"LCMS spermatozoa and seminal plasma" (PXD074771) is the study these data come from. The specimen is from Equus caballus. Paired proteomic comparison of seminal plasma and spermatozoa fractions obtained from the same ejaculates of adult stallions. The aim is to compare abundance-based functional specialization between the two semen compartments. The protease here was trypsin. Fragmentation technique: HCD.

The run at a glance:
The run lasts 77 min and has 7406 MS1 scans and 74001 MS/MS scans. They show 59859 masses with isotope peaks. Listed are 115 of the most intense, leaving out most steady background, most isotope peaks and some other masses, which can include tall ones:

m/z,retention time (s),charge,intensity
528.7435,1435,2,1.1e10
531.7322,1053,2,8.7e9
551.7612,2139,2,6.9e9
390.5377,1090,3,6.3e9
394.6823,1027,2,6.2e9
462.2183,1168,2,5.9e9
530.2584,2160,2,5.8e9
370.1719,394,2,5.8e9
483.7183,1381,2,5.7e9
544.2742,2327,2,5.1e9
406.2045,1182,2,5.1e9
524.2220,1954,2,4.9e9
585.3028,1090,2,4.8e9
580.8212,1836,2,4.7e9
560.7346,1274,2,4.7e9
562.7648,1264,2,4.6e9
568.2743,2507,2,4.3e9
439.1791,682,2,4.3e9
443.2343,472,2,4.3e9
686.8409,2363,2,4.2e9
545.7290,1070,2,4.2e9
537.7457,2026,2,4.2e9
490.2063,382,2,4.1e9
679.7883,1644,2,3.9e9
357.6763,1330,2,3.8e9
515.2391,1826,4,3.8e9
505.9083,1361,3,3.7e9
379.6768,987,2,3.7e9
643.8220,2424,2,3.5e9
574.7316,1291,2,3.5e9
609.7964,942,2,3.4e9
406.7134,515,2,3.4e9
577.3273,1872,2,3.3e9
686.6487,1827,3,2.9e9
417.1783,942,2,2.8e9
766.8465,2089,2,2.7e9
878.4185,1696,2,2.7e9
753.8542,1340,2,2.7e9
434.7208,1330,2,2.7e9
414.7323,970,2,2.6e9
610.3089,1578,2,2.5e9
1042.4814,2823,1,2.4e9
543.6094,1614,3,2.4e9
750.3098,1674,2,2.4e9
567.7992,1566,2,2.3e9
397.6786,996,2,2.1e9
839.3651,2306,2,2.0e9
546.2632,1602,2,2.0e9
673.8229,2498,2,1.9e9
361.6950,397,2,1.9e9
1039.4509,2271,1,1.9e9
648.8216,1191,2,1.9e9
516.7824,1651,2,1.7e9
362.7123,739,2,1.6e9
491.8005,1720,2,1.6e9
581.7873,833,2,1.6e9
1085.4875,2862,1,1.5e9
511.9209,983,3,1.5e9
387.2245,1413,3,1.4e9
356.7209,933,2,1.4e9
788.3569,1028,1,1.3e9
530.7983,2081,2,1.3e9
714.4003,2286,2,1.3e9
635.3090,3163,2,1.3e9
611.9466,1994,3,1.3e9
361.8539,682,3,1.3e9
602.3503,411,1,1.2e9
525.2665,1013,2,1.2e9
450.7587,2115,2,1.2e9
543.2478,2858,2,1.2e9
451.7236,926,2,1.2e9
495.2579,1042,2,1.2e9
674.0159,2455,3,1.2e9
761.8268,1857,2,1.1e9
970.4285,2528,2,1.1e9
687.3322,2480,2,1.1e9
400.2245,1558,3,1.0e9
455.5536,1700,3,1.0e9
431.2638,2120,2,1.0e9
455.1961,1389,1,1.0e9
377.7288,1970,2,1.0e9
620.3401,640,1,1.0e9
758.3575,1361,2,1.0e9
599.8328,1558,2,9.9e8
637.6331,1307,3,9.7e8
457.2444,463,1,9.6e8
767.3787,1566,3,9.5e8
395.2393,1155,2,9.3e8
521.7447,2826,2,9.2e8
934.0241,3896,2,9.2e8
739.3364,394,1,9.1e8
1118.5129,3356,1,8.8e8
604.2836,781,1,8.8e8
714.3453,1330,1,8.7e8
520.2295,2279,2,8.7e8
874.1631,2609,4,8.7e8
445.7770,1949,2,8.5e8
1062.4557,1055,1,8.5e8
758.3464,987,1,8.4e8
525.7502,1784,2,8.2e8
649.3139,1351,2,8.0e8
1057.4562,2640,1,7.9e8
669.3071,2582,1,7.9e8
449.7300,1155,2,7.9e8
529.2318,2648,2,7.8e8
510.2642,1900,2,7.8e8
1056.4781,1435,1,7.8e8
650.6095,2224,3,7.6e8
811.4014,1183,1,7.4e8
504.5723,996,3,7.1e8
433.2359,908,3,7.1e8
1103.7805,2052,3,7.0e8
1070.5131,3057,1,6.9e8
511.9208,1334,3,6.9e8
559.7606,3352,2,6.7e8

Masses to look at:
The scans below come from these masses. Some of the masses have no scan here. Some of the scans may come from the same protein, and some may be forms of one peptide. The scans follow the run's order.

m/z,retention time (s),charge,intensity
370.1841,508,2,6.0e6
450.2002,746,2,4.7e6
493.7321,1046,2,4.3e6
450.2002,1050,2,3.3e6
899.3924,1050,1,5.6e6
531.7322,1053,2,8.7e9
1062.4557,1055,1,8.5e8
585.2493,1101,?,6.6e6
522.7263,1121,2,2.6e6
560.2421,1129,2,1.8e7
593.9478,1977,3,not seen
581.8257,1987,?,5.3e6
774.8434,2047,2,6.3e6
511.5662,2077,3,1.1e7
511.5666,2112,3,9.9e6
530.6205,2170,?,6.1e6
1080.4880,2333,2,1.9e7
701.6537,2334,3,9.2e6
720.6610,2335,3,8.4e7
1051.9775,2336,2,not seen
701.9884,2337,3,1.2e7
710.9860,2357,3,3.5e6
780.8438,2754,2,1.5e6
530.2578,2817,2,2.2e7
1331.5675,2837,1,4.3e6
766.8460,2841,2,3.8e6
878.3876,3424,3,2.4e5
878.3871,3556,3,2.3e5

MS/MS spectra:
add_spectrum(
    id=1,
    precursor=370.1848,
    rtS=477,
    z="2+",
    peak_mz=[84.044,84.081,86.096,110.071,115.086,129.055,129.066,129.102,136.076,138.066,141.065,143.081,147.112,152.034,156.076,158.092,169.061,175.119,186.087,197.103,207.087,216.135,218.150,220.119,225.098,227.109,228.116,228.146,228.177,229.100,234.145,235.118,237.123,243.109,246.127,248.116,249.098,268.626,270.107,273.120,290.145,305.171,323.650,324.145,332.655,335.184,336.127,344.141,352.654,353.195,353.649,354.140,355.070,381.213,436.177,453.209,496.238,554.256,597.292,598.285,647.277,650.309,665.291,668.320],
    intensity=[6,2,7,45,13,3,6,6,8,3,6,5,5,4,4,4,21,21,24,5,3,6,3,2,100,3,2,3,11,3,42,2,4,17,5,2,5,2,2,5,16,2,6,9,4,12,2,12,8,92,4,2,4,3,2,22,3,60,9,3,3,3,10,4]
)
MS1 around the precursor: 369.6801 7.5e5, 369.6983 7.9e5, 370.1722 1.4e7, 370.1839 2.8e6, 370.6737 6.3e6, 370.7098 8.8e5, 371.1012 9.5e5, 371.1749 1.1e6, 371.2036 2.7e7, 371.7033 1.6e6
Explained peaks:
y5-H2O^2+	290.145
a2	115.086
y5	597.292
immonium Y	136.076
a3	216.135
y1-H2O	129.102
y1	147.112
b2	143.081
y6	668.320
y2	218.150
y3	381.213
y4	496.238
y6-H2O	650.309
immonium K-NH3	84.081
Best candidate: AATDYAK
Posterior probability: 85%
Runners-up: none of these (15%)

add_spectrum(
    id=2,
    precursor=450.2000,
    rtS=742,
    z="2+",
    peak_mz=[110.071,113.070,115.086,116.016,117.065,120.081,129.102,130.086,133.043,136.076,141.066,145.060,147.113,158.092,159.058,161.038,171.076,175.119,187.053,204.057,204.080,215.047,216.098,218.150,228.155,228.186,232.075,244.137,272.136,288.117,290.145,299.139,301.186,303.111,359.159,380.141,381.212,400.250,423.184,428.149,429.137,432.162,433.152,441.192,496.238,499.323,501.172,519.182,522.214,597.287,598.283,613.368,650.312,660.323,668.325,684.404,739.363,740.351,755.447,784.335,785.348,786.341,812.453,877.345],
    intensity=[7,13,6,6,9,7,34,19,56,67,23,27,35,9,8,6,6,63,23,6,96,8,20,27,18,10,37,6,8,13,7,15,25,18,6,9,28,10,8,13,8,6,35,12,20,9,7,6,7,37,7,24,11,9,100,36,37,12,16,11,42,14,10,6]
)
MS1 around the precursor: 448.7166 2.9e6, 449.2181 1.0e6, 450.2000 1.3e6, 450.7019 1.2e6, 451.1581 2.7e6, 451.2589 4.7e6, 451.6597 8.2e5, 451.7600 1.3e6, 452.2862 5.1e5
Compared with scan 1, the neutral mass is about 160.03 Da heavier. Shared peaks include scan 1's y1, y2, y3, y4, y5 and y6. Shifted by that mass: that scan's b2 to 303.111 (b3 here).
Explained peaks:
y6	668.325
a2	204.080
immonium Y	136.076
a1	133.043
y7	739.363
b2	232.075
y5	597.287
y1	147.113
y1-H2O	129.102
y3	381.212
y2	218.150
y4	496.238
y1-NH3	130.086
b3	303.111
internal ATD	288.117
p-H2O^2+	441.192
y6-H2O	650.312
y5-H2O^2+	290.145
b5-H2O	501.172
b5	519.182
Best candidate: C(+57.02)AATDYAK
Posterior probability: 99%

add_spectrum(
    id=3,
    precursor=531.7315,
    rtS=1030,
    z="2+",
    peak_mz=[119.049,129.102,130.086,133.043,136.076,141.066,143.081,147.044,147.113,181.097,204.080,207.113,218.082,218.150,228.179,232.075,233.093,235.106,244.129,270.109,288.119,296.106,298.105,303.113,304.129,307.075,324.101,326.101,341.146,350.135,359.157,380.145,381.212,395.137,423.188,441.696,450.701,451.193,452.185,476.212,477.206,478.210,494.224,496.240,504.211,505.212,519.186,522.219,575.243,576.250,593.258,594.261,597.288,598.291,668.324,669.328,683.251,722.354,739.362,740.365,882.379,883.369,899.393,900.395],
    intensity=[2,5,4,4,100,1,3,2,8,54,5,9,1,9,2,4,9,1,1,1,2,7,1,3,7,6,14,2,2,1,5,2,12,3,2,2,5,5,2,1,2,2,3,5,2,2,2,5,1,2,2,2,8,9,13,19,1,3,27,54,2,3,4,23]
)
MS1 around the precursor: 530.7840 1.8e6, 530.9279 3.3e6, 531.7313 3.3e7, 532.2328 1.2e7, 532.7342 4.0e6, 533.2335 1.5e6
Compared with scan 2, this peptide measures about 163.06 Da heavier. Recurring here: scan 2's y1, y2, y3, y4, y5, y6 and y7. Moved by the same mass: that scan's b2 to 395.137 (b3 here).
Explained peaks:
immonium Y	136.076
y7	739.362
b2	324.101
y6	668.324
y3	381.212
internal YA-CO	207.113
y2	218.150
y1	147.113
y5	597.288
a2	296.106
y4	496.240
internal AATD	359.157
internal C(+57.02)A-CO	204.080
y1-H2O	129.102
y8	899.393
y1-NH3	130.086
immonium C(cam)	133.043
internal C(+57.02)A	232.075
b3	395.137
internal C(+57.02)AA	303.113
internal AA	143.081
internal ATD	288.119
internal TDY	380.145
internal YA	235.106
internal AAT	244.129
internal DYA	350.135
internal ATD-H2O	270.109
Best candidate: YC(+57.02)AATDYAK
Posterior probability: 99%

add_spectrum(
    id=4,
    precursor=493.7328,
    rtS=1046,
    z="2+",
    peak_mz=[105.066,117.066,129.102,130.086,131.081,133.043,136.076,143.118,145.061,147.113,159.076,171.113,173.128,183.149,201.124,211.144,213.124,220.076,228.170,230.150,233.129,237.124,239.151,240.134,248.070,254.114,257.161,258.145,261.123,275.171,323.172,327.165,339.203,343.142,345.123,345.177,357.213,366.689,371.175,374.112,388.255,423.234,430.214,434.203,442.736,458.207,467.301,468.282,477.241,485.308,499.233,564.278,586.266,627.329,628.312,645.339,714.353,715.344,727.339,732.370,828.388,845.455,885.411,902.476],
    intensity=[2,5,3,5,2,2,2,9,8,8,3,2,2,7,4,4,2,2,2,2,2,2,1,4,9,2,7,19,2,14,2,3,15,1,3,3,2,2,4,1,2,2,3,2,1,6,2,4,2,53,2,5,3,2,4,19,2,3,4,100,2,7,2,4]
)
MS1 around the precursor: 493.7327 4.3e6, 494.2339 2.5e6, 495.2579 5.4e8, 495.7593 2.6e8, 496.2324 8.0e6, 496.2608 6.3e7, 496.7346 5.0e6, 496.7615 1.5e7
Explained peaks:
y1	147.113
y5	564.278
y1-NH3	130.086
y6	727.339
y1-H2O	129.102
b2	159.076
a2	131.081
y7	828.388
immonium Y	136.076
y8-H2O^2+	434.203
y4	477.241
y8	885.411
Best candidate: TGTYSGSWK
Posterior probability: 90%

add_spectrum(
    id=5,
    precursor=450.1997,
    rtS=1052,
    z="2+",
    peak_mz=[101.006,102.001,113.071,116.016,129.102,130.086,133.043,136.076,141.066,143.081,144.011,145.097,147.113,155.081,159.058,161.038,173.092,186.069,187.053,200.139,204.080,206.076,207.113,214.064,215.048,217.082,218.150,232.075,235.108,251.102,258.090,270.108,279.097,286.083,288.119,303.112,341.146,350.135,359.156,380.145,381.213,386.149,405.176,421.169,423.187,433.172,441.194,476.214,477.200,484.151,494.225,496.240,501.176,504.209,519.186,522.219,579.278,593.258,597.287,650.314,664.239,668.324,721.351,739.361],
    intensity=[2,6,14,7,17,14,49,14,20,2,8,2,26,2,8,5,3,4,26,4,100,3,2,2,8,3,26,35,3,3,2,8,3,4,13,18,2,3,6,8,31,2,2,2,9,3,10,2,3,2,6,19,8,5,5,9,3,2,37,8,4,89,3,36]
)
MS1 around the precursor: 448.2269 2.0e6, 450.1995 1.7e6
Same precursor as scan 2, but 5 min later. Shared peaks include that scan's b5, y1, y2, y3, y4, y5, y6 and y7.
Explained peaks:
a2	204.080
y6	668.324
a1	133.043
y5	597.287
y7	739.361
b2	232.075
y3	381.213
y1	147.113
y2	218.150
y4	496.240
b3	303.112
y1-H2O	129.102
immonium Y	136.076
y1-NH3	130.086
internal ATD	288.119
p-H2O^2+	441.194
b5-H2O	501.176
y6-H2O	650.314
internal TDY	380.145
internal ATD-H2O	270.108
internal AATD	359.156
b5	519.186
y2-H2O	200.139
b6-H2O	664.239
internal DYA	350.135
internal DY-CO	251.102
internal TD	217.082
internal AT	173.092
internal DY	279.097
internal YA	235.108
y5-H2O	579.278
y7-H2O	721.351
b2-H2O	214.064
internal AA	143.081
internal AT-H2O	155.081
internal AT-CO	145.097
internal YA-CO	207.113
b4-H2O	386.149
Best candidate: C(+57.02)AATDYAK
Posterior probability: 99%

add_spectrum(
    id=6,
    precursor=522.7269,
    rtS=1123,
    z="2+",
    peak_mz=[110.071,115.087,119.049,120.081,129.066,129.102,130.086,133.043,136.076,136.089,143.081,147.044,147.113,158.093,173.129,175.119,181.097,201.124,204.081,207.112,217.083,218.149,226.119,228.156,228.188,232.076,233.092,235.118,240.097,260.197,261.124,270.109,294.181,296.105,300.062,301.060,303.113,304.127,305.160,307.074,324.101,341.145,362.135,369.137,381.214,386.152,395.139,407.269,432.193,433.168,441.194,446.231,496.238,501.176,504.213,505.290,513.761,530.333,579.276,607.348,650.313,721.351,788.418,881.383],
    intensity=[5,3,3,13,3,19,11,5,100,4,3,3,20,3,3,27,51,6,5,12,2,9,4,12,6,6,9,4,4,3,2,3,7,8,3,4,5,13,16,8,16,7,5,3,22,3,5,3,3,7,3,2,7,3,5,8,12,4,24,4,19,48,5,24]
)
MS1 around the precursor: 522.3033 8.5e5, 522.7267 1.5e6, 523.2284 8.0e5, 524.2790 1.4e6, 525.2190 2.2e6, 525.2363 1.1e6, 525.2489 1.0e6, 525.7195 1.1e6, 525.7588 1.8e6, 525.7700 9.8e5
Against scan 3, the neutral mass is about 18.01 Da lighter. Recurring here: that scan's b2, b3, y1, y2, y3 and y4. Shifted by that mass: that scan's y5 to 579.276, y6 to 650.313, y7 to 721.351, y8 to 881.383.
Explained peaks:
immonium Y	136.076
y7	721.351
y5	579.276
y8	881.383
y3	381.214
y1	147.113
y1-H2O	129.102
y6	650.313
b2	324.101
y1-NH3	130.086
y2	218.149
a2	296.105
internal AAT(-18.01)D	341.145
y4	496.238
internal AT(-18.01)DY	433.168
y2-NH3	201.124
internal C(+57.02)A	232.076
internal C(+57.02)AA	303.113
internal T(-18.01)DY	362.135
internal C(+57.02)A-CO	204.081
b3	395.139
immonium C(cam)	133.043
internal AAT(-18.01)	226.119
y8^2+	441.194
internal C(+57.02)AAT(-18.01)	386.152
internal AT(-18.01)D	270.109
internal AA	143.081
internal AA-CO	115.087
y8-H2O^2+	432.193
Best candidate: YC(+57.02)AAT(-18.01)DYAK
Posterior probability: 85%
Runners-up: YC(+57.02)AATD(-18.01)YAK (5%)
Same sequence; the site is what is uncertain.

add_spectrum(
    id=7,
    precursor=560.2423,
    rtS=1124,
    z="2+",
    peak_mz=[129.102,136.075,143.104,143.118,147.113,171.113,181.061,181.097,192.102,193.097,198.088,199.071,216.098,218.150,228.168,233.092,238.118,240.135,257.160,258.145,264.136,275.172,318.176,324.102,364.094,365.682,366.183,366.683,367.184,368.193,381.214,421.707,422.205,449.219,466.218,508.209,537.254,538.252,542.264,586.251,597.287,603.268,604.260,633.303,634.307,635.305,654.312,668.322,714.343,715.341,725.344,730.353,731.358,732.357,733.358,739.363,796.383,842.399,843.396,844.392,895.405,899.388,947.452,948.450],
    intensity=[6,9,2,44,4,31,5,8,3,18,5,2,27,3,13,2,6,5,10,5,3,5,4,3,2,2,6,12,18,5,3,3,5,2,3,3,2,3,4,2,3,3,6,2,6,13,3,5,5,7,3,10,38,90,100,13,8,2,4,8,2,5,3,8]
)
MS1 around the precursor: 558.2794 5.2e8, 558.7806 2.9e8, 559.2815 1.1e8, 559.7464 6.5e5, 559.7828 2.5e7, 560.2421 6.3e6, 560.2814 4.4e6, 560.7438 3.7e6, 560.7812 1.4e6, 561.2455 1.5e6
Explained peaks:
a1	193.097
y7	739.363
immonium Y	136.075
y1-H2O	129.102
y6	668.322
y8	899.388
y1	147.113
y5	597.287
y3	381.214
y2	218.150
Best candidate: (+57.02)-YC(+57.02)AATDYAK
Posterior probability: 20%
Runners-up: YC(+57.02)AATD(+57.02)YAK (5%); none of these (75%)
Same sequence; the site is what is uncertain.

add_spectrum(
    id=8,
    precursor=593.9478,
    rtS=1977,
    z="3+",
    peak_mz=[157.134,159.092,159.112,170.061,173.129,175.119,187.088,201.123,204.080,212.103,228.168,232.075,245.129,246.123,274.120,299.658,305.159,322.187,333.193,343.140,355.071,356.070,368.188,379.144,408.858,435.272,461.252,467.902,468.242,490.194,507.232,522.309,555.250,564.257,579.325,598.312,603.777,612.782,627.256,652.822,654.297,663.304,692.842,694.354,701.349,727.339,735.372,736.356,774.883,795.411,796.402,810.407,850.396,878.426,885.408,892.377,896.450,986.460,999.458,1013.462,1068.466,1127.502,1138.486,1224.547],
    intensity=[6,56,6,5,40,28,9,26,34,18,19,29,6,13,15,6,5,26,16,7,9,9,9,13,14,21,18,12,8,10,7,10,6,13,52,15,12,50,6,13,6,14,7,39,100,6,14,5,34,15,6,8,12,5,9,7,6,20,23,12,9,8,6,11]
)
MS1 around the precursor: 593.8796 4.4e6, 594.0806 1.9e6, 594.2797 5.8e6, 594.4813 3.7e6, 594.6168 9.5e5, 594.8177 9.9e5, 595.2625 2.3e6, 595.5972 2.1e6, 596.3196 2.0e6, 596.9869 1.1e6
Explained peaks:
y11^2+	701.349
y12^2+	774.883
a2	204.080
b2	232.075
y1	175.119
b3	379.144
y10^2+	652.822
y11^3+	467.902
y13^2+	810.407
y11-NH3^2+	692.842
Best candidate: C(+57.02)AFPFVYRGQTYDR
Posterior probability: 90%

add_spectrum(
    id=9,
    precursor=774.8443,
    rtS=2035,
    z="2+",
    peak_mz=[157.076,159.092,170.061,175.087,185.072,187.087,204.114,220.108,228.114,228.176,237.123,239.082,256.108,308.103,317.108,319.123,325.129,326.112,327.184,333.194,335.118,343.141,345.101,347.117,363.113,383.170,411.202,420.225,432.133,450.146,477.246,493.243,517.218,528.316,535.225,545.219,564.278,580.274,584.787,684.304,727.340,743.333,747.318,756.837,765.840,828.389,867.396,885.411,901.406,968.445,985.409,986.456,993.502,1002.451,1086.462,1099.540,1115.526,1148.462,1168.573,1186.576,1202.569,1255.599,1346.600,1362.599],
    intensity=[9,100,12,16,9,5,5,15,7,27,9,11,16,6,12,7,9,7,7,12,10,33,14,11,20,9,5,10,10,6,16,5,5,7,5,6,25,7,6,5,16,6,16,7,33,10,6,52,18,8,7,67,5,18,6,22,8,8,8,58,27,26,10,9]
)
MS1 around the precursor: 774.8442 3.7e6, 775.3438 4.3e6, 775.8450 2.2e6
Relative to scan 4, this peptide measures about 562.22 Da heavier. Recurring here: that scan's y4, y5, y6, y7 and y8.
Explained peaks:
immonium W	159.092
y9	986.456
y11	1186.576
y8	885.411
p-H2O^2+	765.840
y5	564.278
y10	1099.540
b2	363.113
y6	727.340
a1	175.087
y4	477.246
b2-H2O	345.101
y2	333.194
y12	1346.600
a2	335.118
y3	420.225
b3-H2O	432.133
y7	828.389
y9-H2O	968.445
y11-H2O	1168.573
b8	985.409
b3	450.146
b4-H2O	545.219
y11-H2O^2+	584.787
y8-H2O	867.396
Best candidate: W(+15.99)C(+57.02)SLTGTYSGSWK
Posterior probability: 70%
Runners-up: none of these (30%)

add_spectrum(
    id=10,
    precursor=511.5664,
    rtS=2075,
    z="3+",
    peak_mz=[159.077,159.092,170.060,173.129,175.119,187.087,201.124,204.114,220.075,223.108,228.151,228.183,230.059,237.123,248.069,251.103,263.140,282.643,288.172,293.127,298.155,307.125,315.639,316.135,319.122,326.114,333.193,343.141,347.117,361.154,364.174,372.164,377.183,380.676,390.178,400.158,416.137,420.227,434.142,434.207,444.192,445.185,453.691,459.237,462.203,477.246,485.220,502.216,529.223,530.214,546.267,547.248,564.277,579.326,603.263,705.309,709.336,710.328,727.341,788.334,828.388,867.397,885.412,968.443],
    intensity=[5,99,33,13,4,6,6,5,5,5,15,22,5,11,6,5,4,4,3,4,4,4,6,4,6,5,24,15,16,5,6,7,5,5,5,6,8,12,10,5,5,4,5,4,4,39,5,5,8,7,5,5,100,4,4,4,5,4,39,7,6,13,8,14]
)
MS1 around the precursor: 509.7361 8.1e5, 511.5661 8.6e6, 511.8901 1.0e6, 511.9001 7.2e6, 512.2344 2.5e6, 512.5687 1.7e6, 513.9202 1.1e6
Compared with scan 4, the neutral mass is about 546.23 Da heavier. Recurring here: that scan's y4, y5, y6, y7 and y8. Moved by the same mass: scan 4's b2 to 705.309 (b6 here).
Explained peaks:
y5	564.277
immonium W	159.092
y6	727.341
y4	477.246
y2	333.193
b2	347.117
internal C(+57.02)SL-H2O	343.141
y9-H2O	968.443
y8-H2O	867.397
internal SL-CO	173.129
y3	420.227
b4-H2O	529.223
b3-H2O	416.137
y8	885.412
b7-H2O	788.334
a2	319.122
internal C(+57.02)S	248.069
y7	828.388
internal SL	201.124
y6^2+	364.174
internal C(+57.02)SL	361.154
internal TG	159.077
internal YS-CO	223.108
internal C(+57.02)S-CO	220.075
y5-H2O	546.267
y6-H2O	709.336
y9-NH3^2+	485.220
internal C(+57.02)S-H2O	230.059
y8-H2O^2+	434.207
y5-NH3	547.248
internal YS	251.103
y4-H2O	459.237
internal C(+57.02)SLT	462.203
b6	705.309
y5^2+	282.643
Best candidate: WC(+57.02)SLTGTYSGSWK
Posterior probability: 99%

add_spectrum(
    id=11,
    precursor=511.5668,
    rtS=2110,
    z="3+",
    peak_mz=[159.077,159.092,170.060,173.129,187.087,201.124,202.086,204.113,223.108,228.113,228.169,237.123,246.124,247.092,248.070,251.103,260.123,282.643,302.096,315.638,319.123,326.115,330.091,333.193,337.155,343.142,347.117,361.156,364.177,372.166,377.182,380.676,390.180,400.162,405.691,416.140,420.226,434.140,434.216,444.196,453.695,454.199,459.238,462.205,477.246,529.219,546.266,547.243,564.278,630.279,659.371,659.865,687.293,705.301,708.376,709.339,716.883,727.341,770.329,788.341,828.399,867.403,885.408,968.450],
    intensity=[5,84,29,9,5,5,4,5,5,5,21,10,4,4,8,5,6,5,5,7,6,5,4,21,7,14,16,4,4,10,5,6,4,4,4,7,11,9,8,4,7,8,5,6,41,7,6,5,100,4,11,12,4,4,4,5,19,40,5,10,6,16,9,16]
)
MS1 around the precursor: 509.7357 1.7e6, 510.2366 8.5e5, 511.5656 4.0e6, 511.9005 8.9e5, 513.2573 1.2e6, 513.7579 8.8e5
Same precursor as scan 10. The peaks in common include that scan's y3, y4, y5, y5^2+, y6, y6^2+, y7 and y8.
Explained peaks:
y5	564.278
immonium W	159.092
y4	477.246
y6	727.341
y2	333.193
b2	347.117
y8-H2O	867.403
y9-H2O	968.450
internal C(+57.02)SL-H2O	343.142
y3	420.226
b7-H2O	788.341
internal SL-CO	173.129
y8	885.408
internal C(+57.02)S	248.070
b4-H2O	529.219
b3-H2O	416.140
y5-H2O	546.266
a2	319.123
internal TGT	260.123
y7	828.399
internal C(+57.02)SLT	462.205
internal YS	251.103
internal YS-CO	223.108
internal SL	201.124
y4-H2O	459.238
y6-H2O	709.339
y5^2+	282.643
internal TG	159.077
b6-H2O	687.293
b6	705.301
internal C(+57.02)SL	361.156
y7-H2O^2+	405.691
y6^2+	364.177
b5-H2O	630.279
Best candidate: WC(+57.02)SLTGTYSGSWK
Posterior probability: 99%

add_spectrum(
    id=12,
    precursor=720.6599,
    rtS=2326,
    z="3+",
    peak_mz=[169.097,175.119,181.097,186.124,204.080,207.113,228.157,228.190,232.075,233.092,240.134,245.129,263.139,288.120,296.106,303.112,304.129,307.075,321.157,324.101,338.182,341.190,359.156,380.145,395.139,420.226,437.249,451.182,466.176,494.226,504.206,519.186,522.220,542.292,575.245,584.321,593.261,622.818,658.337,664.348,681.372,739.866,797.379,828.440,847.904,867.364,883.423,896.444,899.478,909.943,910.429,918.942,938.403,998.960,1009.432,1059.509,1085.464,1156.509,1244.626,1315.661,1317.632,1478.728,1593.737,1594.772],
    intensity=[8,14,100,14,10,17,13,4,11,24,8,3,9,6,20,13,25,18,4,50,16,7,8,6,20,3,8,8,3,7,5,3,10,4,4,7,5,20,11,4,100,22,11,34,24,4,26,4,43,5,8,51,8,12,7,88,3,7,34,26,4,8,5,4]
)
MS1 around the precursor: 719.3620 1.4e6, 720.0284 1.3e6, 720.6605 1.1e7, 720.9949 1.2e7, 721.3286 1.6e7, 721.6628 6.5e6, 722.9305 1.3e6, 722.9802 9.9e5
Relative to scan 3, the neutral mass is about 1097.51 Da heavier. The peaks in common include scan 3's b2 and b3. Shifted by that mass: that scan's y1 to 1244.626 (y9 here), y2 to 1315.661 (y10 here), y3 to 1478.728 (y11 here).
Explained peaks:
y5	681.372
y8	1059.509
y15^2+	918.942
b2	324.101
y7	899.478
y9	1244.626
y6	828.440
y14^2+	883.423
y10	1315.661
y13^2+	847.904
y11^2+	739.866
y9^2+	622.818
a2	296.106
b3	395.139
y2	338.182
y1	175.119
internal C(+57.02)AA	303.112
y16^2+	998.960
y12^2+	797.379
y10^2+	658.337
internal C(+57.02)A	232.075
internal C(+57.02)A-CO	204.080
internal VY	263.139
internal AATD	359.156
internal ATDY	451.182
y11	1478.728
y3	437.249
y15-NH3^2+	910.429
y5^2+	341.190
y4	584.321
internal TDY	380.145
internal ATD	288.120
y15-H2O^2+	909.943
y2-NH3	321.157
y5-NH3	664.348
b4	466.176
internal FP	245.129
y3-NH3	420.226
Best candidate: YC(+57.02)AATDYAK(+57.02)C(+57.02)AFPFVYR
Posterior probability: 90%

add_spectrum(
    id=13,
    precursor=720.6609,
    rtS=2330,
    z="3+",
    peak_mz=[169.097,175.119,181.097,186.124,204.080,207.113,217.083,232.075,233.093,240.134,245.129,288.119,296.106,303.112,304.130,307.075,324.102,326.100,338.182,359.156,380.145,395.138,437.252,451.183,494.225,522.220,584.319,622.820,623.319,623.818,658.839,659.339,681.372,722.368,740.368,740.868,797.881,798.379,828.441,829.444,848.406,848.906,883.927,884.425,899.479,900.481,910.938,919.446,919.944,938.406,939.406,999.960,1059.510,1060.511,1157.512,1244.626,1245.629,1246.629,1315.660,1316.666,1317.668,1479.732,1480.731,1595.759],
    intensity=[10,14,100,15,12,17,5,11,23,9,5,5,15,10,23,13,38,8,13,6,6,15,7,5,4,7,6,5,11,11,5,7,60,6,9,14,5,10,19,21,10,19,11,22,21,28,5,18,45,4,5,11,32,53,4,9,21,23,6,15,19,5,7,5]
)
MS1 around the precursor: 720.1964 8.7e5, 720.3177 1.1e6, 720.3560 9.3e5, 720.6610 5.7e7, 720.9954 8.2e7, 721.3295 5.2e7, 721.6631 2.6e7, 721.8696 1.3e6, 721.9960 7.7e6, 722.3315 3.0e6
The same precursor as scan 12 and at about the same time. Shared peaks include scan 12's y4, y5, y6, y7, y8, y9, y9^2+ and y10.
Explained peaks:
y5	681.372
b2	324.102
y8	1059.510
y7	899.479
y6	828.441
b3	395.138
a2	296.106
y1	175.119
y2	338.182
internal C(+57.02)AA	303.112
y9	1244.626
y3	437.252
internal AATD	359.156
y10	1315.660
y4	584.319
internal TDY	380.145
y9^2+	622.820
internal ATD	288.119
internal ATDY	451.183
Best candidate: YC(+57.02)AATDYAK(+57.02)C(+57.02)AFPFVYR
Posterior probability: 90%

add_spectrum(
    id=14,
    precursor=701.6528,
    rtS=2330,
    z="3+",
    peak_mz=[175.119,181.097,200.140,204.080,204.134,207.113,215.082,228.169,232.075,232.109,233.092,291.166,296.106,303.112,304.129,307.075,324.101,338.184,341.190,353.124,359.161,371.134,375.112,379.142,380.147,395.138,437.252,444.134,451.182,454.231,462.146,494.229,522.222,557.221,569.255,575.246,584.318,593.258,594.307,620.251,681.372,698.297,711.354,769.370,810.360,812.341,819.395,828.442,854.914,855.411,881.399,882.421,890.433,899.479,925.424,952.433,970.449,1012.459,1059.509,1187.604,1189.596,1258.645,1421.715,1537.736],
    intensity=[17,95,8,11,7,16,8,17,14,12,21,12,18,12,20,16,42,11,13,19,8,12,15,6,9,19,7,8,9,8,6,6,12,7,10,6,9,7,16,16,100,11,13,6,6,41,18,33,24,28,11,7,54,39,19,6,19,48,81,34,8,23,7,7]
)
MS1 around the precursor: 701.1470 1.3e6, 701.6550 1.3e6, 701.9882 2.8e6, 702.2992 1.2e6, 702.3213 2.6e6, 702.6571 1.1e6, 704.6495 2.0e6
Compared with scan 12, this peptide measures about 57.02 Da lighter. Recurring here: scan 12's y2, y3, y4, y5, y5^2+, y6, y7 and y8. Shifted by that mass, divided by the ion's charge: that scan's y9 to 1187.604, y9^2+ to 594.307, y10 to 1258.645, y11 to 1421.715, y11^2+ to 711.354.
Explained peaks:
y5	681.372
y8	1059.509
y15^2+	890.433
b2	324.101
y7	899.479
y9	1187.604
y6	828.442
y14^2+ isotope	855.411
y14^2+	854.914
y10	1258.645
y16^2+	970.449
b3	395.138
a2	296.106
y13^2+	819.395
y1	175.119
y9^2+	594.307
internal C(+57.02)A	232.075
y11^2+	711.354
y5^2+	341.190
internal C(+57.02)AA	303.112
y2	338.184
internal C(+57.02)A-CO	204.080
internal TDY	380.147
y4	584.318
internal ATDY	451.182
internal AK	200.140
y11	1421.715
y3	437.252
internal C(+57.02)AF	379.142
Best candidate: YC(+57.02)AATDYAKC(+57.02)AFPFVYR
Posterior probability: 99%

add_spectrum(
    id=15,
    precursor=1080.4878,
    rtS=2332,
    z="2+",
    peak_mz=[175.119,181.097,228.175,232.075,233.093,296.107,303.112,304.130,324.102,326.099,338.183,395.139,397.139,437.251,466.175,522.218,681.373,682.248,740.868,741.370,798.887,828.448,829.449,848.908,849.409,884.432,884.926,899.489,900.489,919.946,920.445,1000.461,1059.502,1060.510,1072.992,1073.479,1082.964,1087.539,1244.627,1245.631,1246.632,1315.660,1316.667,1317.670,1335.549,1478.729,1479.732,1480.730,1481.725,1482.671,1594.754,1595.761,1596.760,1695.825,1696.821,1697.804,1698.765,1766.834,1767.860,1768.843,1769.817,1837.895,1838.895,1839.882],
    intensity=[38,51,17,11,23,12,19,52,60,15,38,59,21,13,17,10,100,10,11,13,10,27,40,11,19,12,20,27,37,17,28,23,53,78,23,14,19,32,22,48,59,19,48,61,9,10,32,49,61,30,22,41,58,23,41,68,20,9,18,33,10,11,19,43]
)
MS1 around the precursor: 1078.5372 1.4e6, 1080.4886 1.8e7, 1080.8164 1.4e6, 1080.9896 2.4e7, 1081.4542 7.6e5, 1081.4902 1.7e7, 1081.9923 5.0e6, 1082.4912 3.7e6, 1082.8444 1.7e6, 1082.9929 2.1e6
The same neutral mass as scan 13, at another charge and at about the same time. Recurring here: that scan's y1, y2, y3, y5, y6, y8, y9 and y10.
Explained peaks:
y5	681.373
b2	324.102
b3	395.139
y8	1059.502
y1	175.119
y2	338.183
y6	828.448
y9	1244.627
internal C(+57.02)AA	303.112
y10	1315.660
b4	466.175
y3	437.251
a2	296.107
y11	1478.729
b6	682.248
Best candidate: YC(+57.02)AATDYAK(+57.02)C(+57.02)AFPFVYR
Posterior probability: 90%

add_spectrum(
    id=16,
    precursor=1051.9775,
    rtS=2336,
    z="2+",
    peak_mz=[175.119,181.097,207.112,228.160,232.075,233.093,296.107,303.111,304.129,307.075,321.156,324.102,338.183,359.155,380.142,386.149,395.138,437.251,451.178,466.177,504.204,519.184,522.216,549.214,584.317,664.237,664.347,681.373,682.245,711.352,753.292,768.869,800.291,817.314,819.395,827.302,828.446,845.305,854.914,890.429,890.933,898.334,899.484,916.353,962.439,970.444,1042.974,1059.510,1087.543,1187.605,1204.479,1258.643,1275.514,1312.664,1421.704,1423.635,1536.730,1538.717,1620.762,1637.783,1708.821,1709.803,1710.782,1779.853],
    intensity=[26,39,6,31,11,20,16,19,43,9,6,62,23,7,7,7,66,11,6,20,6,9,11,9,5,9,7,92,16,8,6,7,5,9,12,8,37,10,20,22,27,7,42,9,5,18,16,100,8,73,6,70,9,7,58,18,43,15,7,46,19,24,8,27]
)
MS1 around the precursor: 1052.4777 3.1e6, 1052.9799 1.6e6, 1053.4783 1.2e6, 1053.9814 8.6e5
The same neutral mass as scan 14, in a different charge state and at about the same time. Recurring here: that scan's y9, y10, y11, y11^2+, y13^2+, y14^2+, y15^2+ and y16^2+.
Explained peaks:
y8	1059.510
y5	681.373
y9	1187.605
y10	1258.643
b3	395.138
b2	324.102
y11	1421.704
y13	1637.783
y12	1536.730
y7	899.484
y6	828.446
y15	1779.853
y15^2+ isotope	890.933
y1	175.119
y2	338.183
y15^2+	890.429
b4	466.177
y14^2+	854.914
y14	1708.821
internal C(+57.02)AA	303.111
y16^2+	970.444
p-H2O^2+	1042.974
b6	682.245
a2	296.107
y13^2+	819.395
y3	437.251
internal C(+57.02)A	232.075
b6-H2O	664.237
b11	1275.514
b5-H2O	549.214
b8	916.353
y11^2+	711.352
b7-H2O	827.302
y5-NH3	664.347
internal AATD	359.155
y12^2+	768.869
y13-NH3	1620.762
b8-H2O	898.334
b10	1204.479
y2-NH3	321.156
y4	584.317
Best candidate: YC(+57.02)AATDYAKC(+57.02)AFPFVYR
Posterior probability: 99%

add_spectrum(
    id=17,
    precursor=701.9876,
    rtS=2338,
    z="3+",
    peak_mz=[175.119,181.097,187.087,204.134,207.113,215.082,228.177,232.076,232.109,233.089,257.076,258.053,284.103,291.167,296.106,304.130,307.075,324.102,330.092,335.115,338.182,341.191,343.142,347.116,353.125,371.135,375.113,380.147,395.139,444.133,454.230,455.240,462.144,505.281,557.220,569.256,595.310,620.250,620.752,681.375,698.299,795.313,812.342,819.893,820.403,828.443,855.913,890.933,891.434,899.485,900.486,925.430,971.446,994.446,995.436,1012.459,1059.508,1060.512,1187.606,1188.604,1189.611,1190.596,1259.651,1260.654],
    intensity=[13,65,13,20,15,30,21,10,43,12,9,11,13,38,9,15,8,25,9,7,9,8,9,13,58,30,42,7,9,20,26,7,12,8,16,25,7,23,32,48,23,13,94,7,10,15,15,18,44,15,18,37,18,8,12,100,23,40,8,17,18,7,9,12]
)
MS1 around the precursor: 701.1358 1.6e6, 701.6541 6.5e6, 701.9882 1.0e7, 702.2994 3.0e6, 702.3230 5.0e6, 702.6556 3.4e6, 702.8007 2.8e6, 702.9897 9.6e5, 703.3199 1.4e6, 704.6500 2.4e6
Explained peaks:
y5	681.375
y8 isotope	1060.512
b2	324.102
y8	1059.508
y9 2nd isotope	1189.611
y7 isotope	900.486
y9 isotope	1188.604
y7	899.485
y6	828.443
y1	175.119
b3	395.139
y2	338.182
a2	296.106
y5^2+	341.191
y9	1187.606
Best candidate: YC(+57.02)AATDYAKC(+57.02)AFPFVYR selected as M+1
Posterior probability: 90%

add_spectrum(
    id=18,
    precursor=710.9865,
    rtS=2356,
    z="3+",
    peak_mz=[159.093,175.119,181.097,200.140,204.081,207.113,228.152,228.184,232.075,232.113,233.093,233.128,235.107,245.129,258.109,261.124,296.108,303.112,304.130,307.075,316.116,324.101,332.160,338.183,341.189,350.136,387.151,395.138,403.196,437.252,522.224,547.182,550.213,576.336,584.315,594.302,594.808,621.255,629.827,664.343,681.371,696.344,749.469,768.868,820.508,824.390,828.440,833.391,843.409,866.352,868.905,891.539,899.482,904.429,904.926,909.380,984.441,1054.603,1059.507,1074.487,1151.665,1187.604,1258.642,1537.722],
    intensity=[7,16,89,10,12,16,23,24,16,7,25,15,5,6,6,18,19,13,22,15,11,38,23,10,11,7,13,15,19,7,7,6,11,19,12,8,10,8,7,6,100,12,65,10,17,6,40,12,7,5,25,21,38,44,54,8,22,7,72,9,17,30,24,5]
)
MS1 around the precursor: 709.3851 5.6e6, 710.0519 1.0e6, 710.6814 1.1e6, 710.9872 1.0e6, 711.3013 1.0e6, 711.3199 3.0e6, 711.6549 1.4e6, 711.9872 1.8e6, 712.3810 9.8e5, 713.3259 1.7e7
Against scan 16, this peptide measures about 28.00 Da heavier. The peaks in common include that scan's y4, y5, y6, y7, y8, y9, y10 and y12^2+. Shifted by that mass, divided by the ion's charge: that scan's y13^2+ to 833.391, y14^2+ to 868.905, y15^2+ to 904.429, y16^2+ to 984.441.
Explained peaks:
y5	681.371
y8	1059.507
y15^2+ isotope	904.926
y15^2+	904.429
y6	828.440
b2	324.101
y7	899.482
y9	1187.604
y14^2+	868.905
y10	1258.642
y16^2+	984.441
a2	296.108
y1	175.119
internal YA-CO	207.113
internal C(+57.02)A	232.075
b3	395.138
internal AAT(+27.99)D	387.151
internal C(+57.02)AA	303.112
y4	584.315
y13^2+	833.391
internal C(+57.02)A-CO	204.081
y5^2+	341.189
internal AT(+27.99)D	316.116
internal AK	200.140
y12^2+	768.868
y9^2+ isotope	594.808
y2	338.183
y9^2+	594.302
internal DYA	350.136
y10^2+	629.827
y3	437.252
internal FP	245.129
y5-NH3	664.343
y13-H2O^2+	824.390
internal YA	235.107
Best candidate: YC(+57.02)AAT(+27.99)DYAKC(+57.02)AFPFVYR
Posterior probability: 90%

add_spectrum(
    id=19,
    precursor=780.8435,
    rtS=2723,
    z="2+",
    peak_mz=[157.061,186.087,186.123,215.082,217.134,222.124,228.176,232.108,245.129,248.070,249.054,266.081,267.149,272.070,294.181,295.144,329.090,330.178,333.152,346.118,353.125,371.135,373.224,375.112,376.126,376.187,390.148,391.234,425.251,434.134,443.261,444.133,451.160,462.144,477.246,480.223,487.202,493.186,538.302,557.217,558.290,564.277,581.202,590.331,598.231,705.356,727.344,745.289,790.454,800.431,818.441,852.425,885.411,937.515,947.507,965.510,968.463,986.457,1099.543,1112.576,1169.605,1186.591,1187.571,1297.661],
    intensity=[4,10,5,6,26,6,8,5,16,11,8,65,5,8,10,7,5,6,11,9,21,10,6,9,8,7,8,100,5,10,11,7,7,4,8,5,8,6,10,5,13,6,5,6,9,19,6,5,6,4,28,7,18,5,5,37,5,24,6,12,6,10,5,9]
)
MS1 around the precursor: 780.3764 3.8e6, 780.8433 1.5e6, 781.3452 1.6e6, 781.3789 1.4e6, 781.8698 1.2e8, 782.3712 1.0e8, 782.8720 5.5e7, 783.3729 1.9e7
Compared with scan 11, the neutral mass is about 27.99 Da heavier. Shared peaks include scan 11's y4, y5, y6 and y8. Moved by the same mass: that scan's b2 to 375.112.
Explained peaks:
y9	986.457
y8	885.411
b2	375.112
y4	477.246
b3-H2O	444.133
y5	564.277
y6	727.344
y10	1099.543
b1	215.082
b4-H2O	557.217
b3	462.144
Best candidate: (+27.99)-WC(+57.02)SLTGTYSGSWK
Posterior probability: 90%

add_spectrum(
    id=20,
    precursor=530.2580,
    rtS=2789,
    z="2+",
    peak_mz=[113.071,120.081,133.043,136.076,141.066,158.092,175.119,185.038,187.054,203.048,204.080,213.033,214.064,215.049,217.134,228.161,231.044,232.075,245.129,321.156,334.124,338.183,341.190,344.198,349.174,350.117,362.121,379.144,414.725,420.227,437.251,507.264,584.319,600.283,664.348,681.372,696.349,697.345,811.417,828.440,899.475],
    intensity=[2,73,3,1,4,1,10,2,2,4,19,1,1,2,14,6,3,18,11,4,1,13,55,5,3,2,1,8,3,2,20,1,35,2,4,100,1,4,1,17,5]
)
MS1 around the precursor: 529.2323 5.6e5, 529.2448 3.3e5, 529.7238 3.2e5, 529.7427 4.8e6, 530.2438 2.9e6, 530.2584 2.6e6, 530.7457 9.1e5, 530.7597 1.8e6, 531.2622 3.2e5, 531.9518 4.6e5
Against scan 8, this peptide measures about 720.32 Da lighter. The peaks in common include scan 8's b2, b3 and y1. Moved by the same mass, divided by the ion's charge: scan 8's y11^2+ to 341.190 (y5^2+ here), y12^2+ to 414.725 (y6^2+ here).
Explained peaks:
y5	681.372
immonium F	120.081
y5^2+	341.190
y4	584.319
y3	437.251
a2	204.080
b2	232.075
y6	828.440
internal FP-CO	217.134
y2	338.183
internal FP	245.129
y1	175.119
b3	379.144
internal PFV	344.198
y7	899.475
y2-NH3	321.156
y5-NH3	664.348
y6^2+	414.725
a1	133.043
y3-NH3	420.227
y1-NH3	158.092
b2-H2O	214.064
immonium Y	136.076
y6-NH3	811.417
internal PFVY	507.264
Best candidate: C(+57.02)AFPFVYR
Posterior probability: 99%

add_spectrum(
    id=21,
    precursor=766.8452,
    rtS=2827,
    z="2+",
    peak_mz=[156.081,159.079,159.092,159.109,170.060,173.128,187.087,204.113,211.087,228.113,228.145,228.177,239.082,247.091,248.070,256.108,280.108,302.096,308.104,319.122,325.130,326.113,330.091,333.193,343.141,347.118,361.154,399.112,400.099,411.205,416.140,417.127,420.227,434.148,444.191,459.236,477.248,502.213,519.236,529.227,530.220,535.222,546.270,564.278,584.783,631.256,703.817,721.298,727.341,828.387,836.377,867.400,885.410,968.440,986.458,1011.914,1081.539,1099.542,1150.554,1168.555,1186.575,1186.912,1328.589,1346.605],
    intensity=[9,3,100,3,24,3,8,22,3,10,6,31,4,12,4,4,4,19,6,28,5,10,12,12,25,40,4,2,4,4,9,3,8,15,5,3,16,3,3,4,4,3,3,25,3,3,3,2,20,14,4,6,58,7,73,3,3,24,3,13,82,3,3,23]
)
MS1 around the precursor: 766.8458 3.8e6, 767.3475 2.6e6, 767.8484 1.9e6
The same neutral mass as scan 10, in a different charge state, but 13 min later. Shared peaks include that scan's b2, y2, y3, y4, y5, y6, y7 and y8.
Explained peaks:
immonium W	159.092
y11	1186.575
y9	986.458
y8	885.410
b2	347.118
a2	319.122
internal C(+57.02)SL-H2O	343.141
y5	564.278
y10	1099.542
y12	1346.605
y6	727.341
y4	477.248
b3	434.148
y7	828.387
y11-H2O	1168.555
y2	333.193
b3-H2O	416.140
y3	420.227
y9-H2O	968.440
y8-H2O	867.400
internal C(+57.02)S	248.070
b4-H2O	529.227
internal C(+57.02)SL	361.154
y11-H2O^2+	584.783
y10-H2O	1081.539
y12-H2O	1328.589
y4-H2O	459.236
y5-H2O	546.270
Best candidate: WC(+57.02)SLTGTYSGSWK
Posterior probability: 99%

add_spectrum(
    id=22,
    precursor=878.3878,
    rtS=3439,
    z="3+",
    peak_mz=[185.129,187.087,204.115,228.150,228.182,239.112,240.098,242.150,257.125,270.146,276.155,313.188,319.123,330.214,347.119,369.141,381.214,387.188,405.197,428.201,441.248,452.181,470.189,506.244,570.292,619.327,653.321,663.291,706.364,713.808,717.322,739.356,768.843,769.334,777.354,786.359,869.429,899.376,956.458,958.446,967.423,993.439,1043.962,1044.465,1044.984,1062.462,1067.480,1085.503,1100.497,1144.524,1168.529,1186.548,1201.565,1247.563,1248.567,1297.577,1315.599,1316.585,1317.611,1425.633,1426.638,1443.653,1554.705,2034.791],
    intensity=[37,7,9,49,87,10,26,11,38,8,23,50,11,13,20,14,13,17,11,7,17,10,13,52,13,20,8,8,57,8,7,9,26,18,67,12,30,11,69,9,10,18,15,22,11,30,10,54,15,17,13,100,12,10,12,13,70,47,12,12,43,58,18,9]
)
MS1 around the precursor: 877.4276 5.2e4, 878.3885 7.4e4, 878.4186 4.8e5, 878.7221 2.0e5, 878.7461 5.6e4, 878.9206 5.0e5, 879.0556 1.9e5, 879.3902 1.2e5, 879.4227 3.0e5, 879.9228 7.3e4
Explained peaks:
b13-H2O^2+	777.354
y9	1062.462
y9-H2O	1044.465
b2	347.119
y17^2+	993.439
y18^2+	1043.962
y19^2+	1100.497
y3	381.214
y10 isotope	1248.567
b13^2+	786.359
a2	319.123
y8	899.376
y10	1247.563
y7	739.356
y11^2+	717.322
Best candidate: WC(+57.02)SLTGTYSGSWK(+57.02)YC(+57.02)AATDYAK
Posterior probability: 40%
Runners-up: none of these (60%)

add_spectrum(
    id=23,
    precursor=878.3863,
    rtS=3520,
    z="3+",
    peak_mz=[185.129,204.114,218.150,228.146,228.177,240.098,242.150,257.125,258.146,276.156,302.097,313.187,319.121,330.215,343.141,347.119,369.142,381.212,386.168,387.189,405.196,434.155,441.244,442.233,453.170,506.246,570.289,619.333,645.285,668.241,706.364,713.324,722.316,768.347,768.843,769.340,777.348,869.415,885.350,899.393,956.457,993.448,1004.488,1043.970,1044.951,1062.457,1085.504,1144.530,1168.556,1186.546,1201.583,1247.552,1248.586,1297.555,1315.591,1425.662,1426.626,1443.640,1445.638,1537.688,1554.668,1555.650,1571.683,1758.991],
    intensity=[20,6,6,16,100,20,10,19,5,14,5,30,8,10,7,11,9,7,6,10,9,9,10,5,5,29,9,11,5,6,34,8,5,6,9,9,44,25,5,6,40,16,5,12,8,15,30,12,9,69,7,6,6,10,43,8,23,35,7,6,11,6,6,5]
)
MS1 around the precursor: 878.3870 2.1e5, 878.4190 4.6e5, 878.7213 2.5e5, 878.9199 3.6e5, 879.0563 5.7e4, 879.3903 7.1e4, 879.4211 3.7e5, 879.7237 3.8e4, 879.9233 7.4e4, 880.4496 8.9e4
Explained peaks:
b13-H2O^2+	777.348
y17^2+	993.448
y9	1062.457
y18^2+	1043.970
b2	347.119
b13-NH3	1554.668
b3	434.155
a2	319.121
y3	381.212
y10	1247.552
b13	1571.683
y2	218.150
y8	899.393
Best candidate: WC(+57.02)SLTGTYSGSWK(+57.02)YC(+57.02)AATDYAK
Posterior probability: 35%
Runners-up: none of these (65%)

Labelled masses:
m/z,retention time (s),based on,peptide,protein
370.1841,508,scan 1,AATDYAK,Seminal plasma protein HSP-1 (P81121)
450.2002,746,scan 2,C(+57.02)AATDYAK,Seminal plasma protein HSP-1 (P81121)
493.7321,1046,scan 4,TGTYSGSWK,Seminal plasma protein HSP-1 (P81121)
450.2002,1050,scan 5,C(+57.02)AATDYAK,Seminal plasma protein HSP-1 (P81121)
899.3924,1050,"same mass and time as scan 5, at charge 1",C(+57.02)AATDYAK,Seminal plasma protein HSP-1 (P81121)
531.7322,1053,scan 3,YC(+57.02)AATDYAK,Seminal plasma protein HSP-1 (P81121)
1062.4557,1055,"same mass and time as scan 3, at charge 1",YC(+57.02)AATDYAK,Seminal plasma protein HSP-1 (P81121)
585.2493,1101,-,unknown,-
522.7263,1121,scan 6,YC(+57.02)AAT(-18.01)DYAK (site uncertain),Seminal plasma protein HSP-1 (P81121)
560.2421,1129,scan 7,(+57.02)-YC(+57.02)AATDYAK (only a guess),"Seminal plasma protein HSP-1 (P81121), if the peptide is right"
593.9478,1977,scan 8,C(+57.02)AFPFVYRGQTYDR,Seminal plasma protein HSP-1 (P81121)
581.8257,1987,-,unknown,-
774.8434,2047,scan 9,W(+15.99)C(+57.02)SLTGTYSGSWK (uncertain),"Seminal plasma protein HSP-1 (P81121), if the peptide is right"
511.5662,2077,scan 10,WC(+57.02)SLTGTYSGSWK,Seminal plasma protein HSP-1 (P81121)
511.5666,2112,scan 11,WC(+57.02)SLTGTYSGSWK,Seminal plasma protein HSP-1 (P81121)
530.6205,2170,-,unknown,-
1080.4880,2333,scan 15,YC(+57.02)AATDYAK(+57.02)C(+57.02)AFPFVYR,Seminal plasma protein HSP-1 (P81121)
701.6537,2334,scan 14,YC(+57.02)AATDYAKC(+57.02)AFPFVYR,Seminal plasma protein HSP-1 (P81121)
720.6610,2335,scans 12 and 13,YC(+57.02)AATDYAK(+57.02)C(+57.02)AFPFVYR,Seminal plasma protein HSP-1 (P81121)
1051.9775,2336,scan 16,YC(+57.02)AATDYAKC(+57.02)AFPFVYR,Seminal plasma protein HSP-1 (P81121)
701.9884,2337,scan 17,YC(+57.02)AATDYAKC(+57.02)AFPFVYR selected as M+1,Seminal plasma protein HSP-1 (P81121)
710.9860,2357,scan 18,YC(+57.02)AAT(+27.99)DYAKC(+57.02)AFPFVYR,Seminal plasma protein HSP-1 (P81121)
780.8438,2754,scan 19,(+27.99)-WC(+57.02)SLTGTYSGSWK,Seminal plasma protein HSP-1 (P81121)
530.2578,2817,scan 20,C(+57.02)AFPFVYR,Seminal plasma protein HSP-1 (P81121)
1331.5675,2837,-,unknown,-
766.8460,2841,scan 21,WC(+57.02)SLTGTYSGSWK,Seminal plasma protein HSP-1 (P81121)
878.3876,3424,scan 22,WC(+57.02)SLTGTYSGSWK(+57.02)YC(+57.02)AATDYAK (only a guess),"Seminal plasma protein HSP-1 (P81121), if the peptide is right"
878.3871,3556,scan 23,WC(+57.02)SLTGTYSGSWK(+57.02)YC(+57.02)AATDYAK (only a guess),"Seminal plasma protein HSP-1 (P81121), if the peptide is right"

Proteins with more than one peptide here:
- Scans 1, 2, 3, 4, 5, 6, 8, 10, 11, 12, 13, 14, 15, 16, 17, 18, 19, 20 and 21: 8 peptides of Seminal plasma protein HSP-1 (P81121). These scans cover residues 57-92 of its 120 residues. Scans 7, 9, 22 and 23 may belong here too.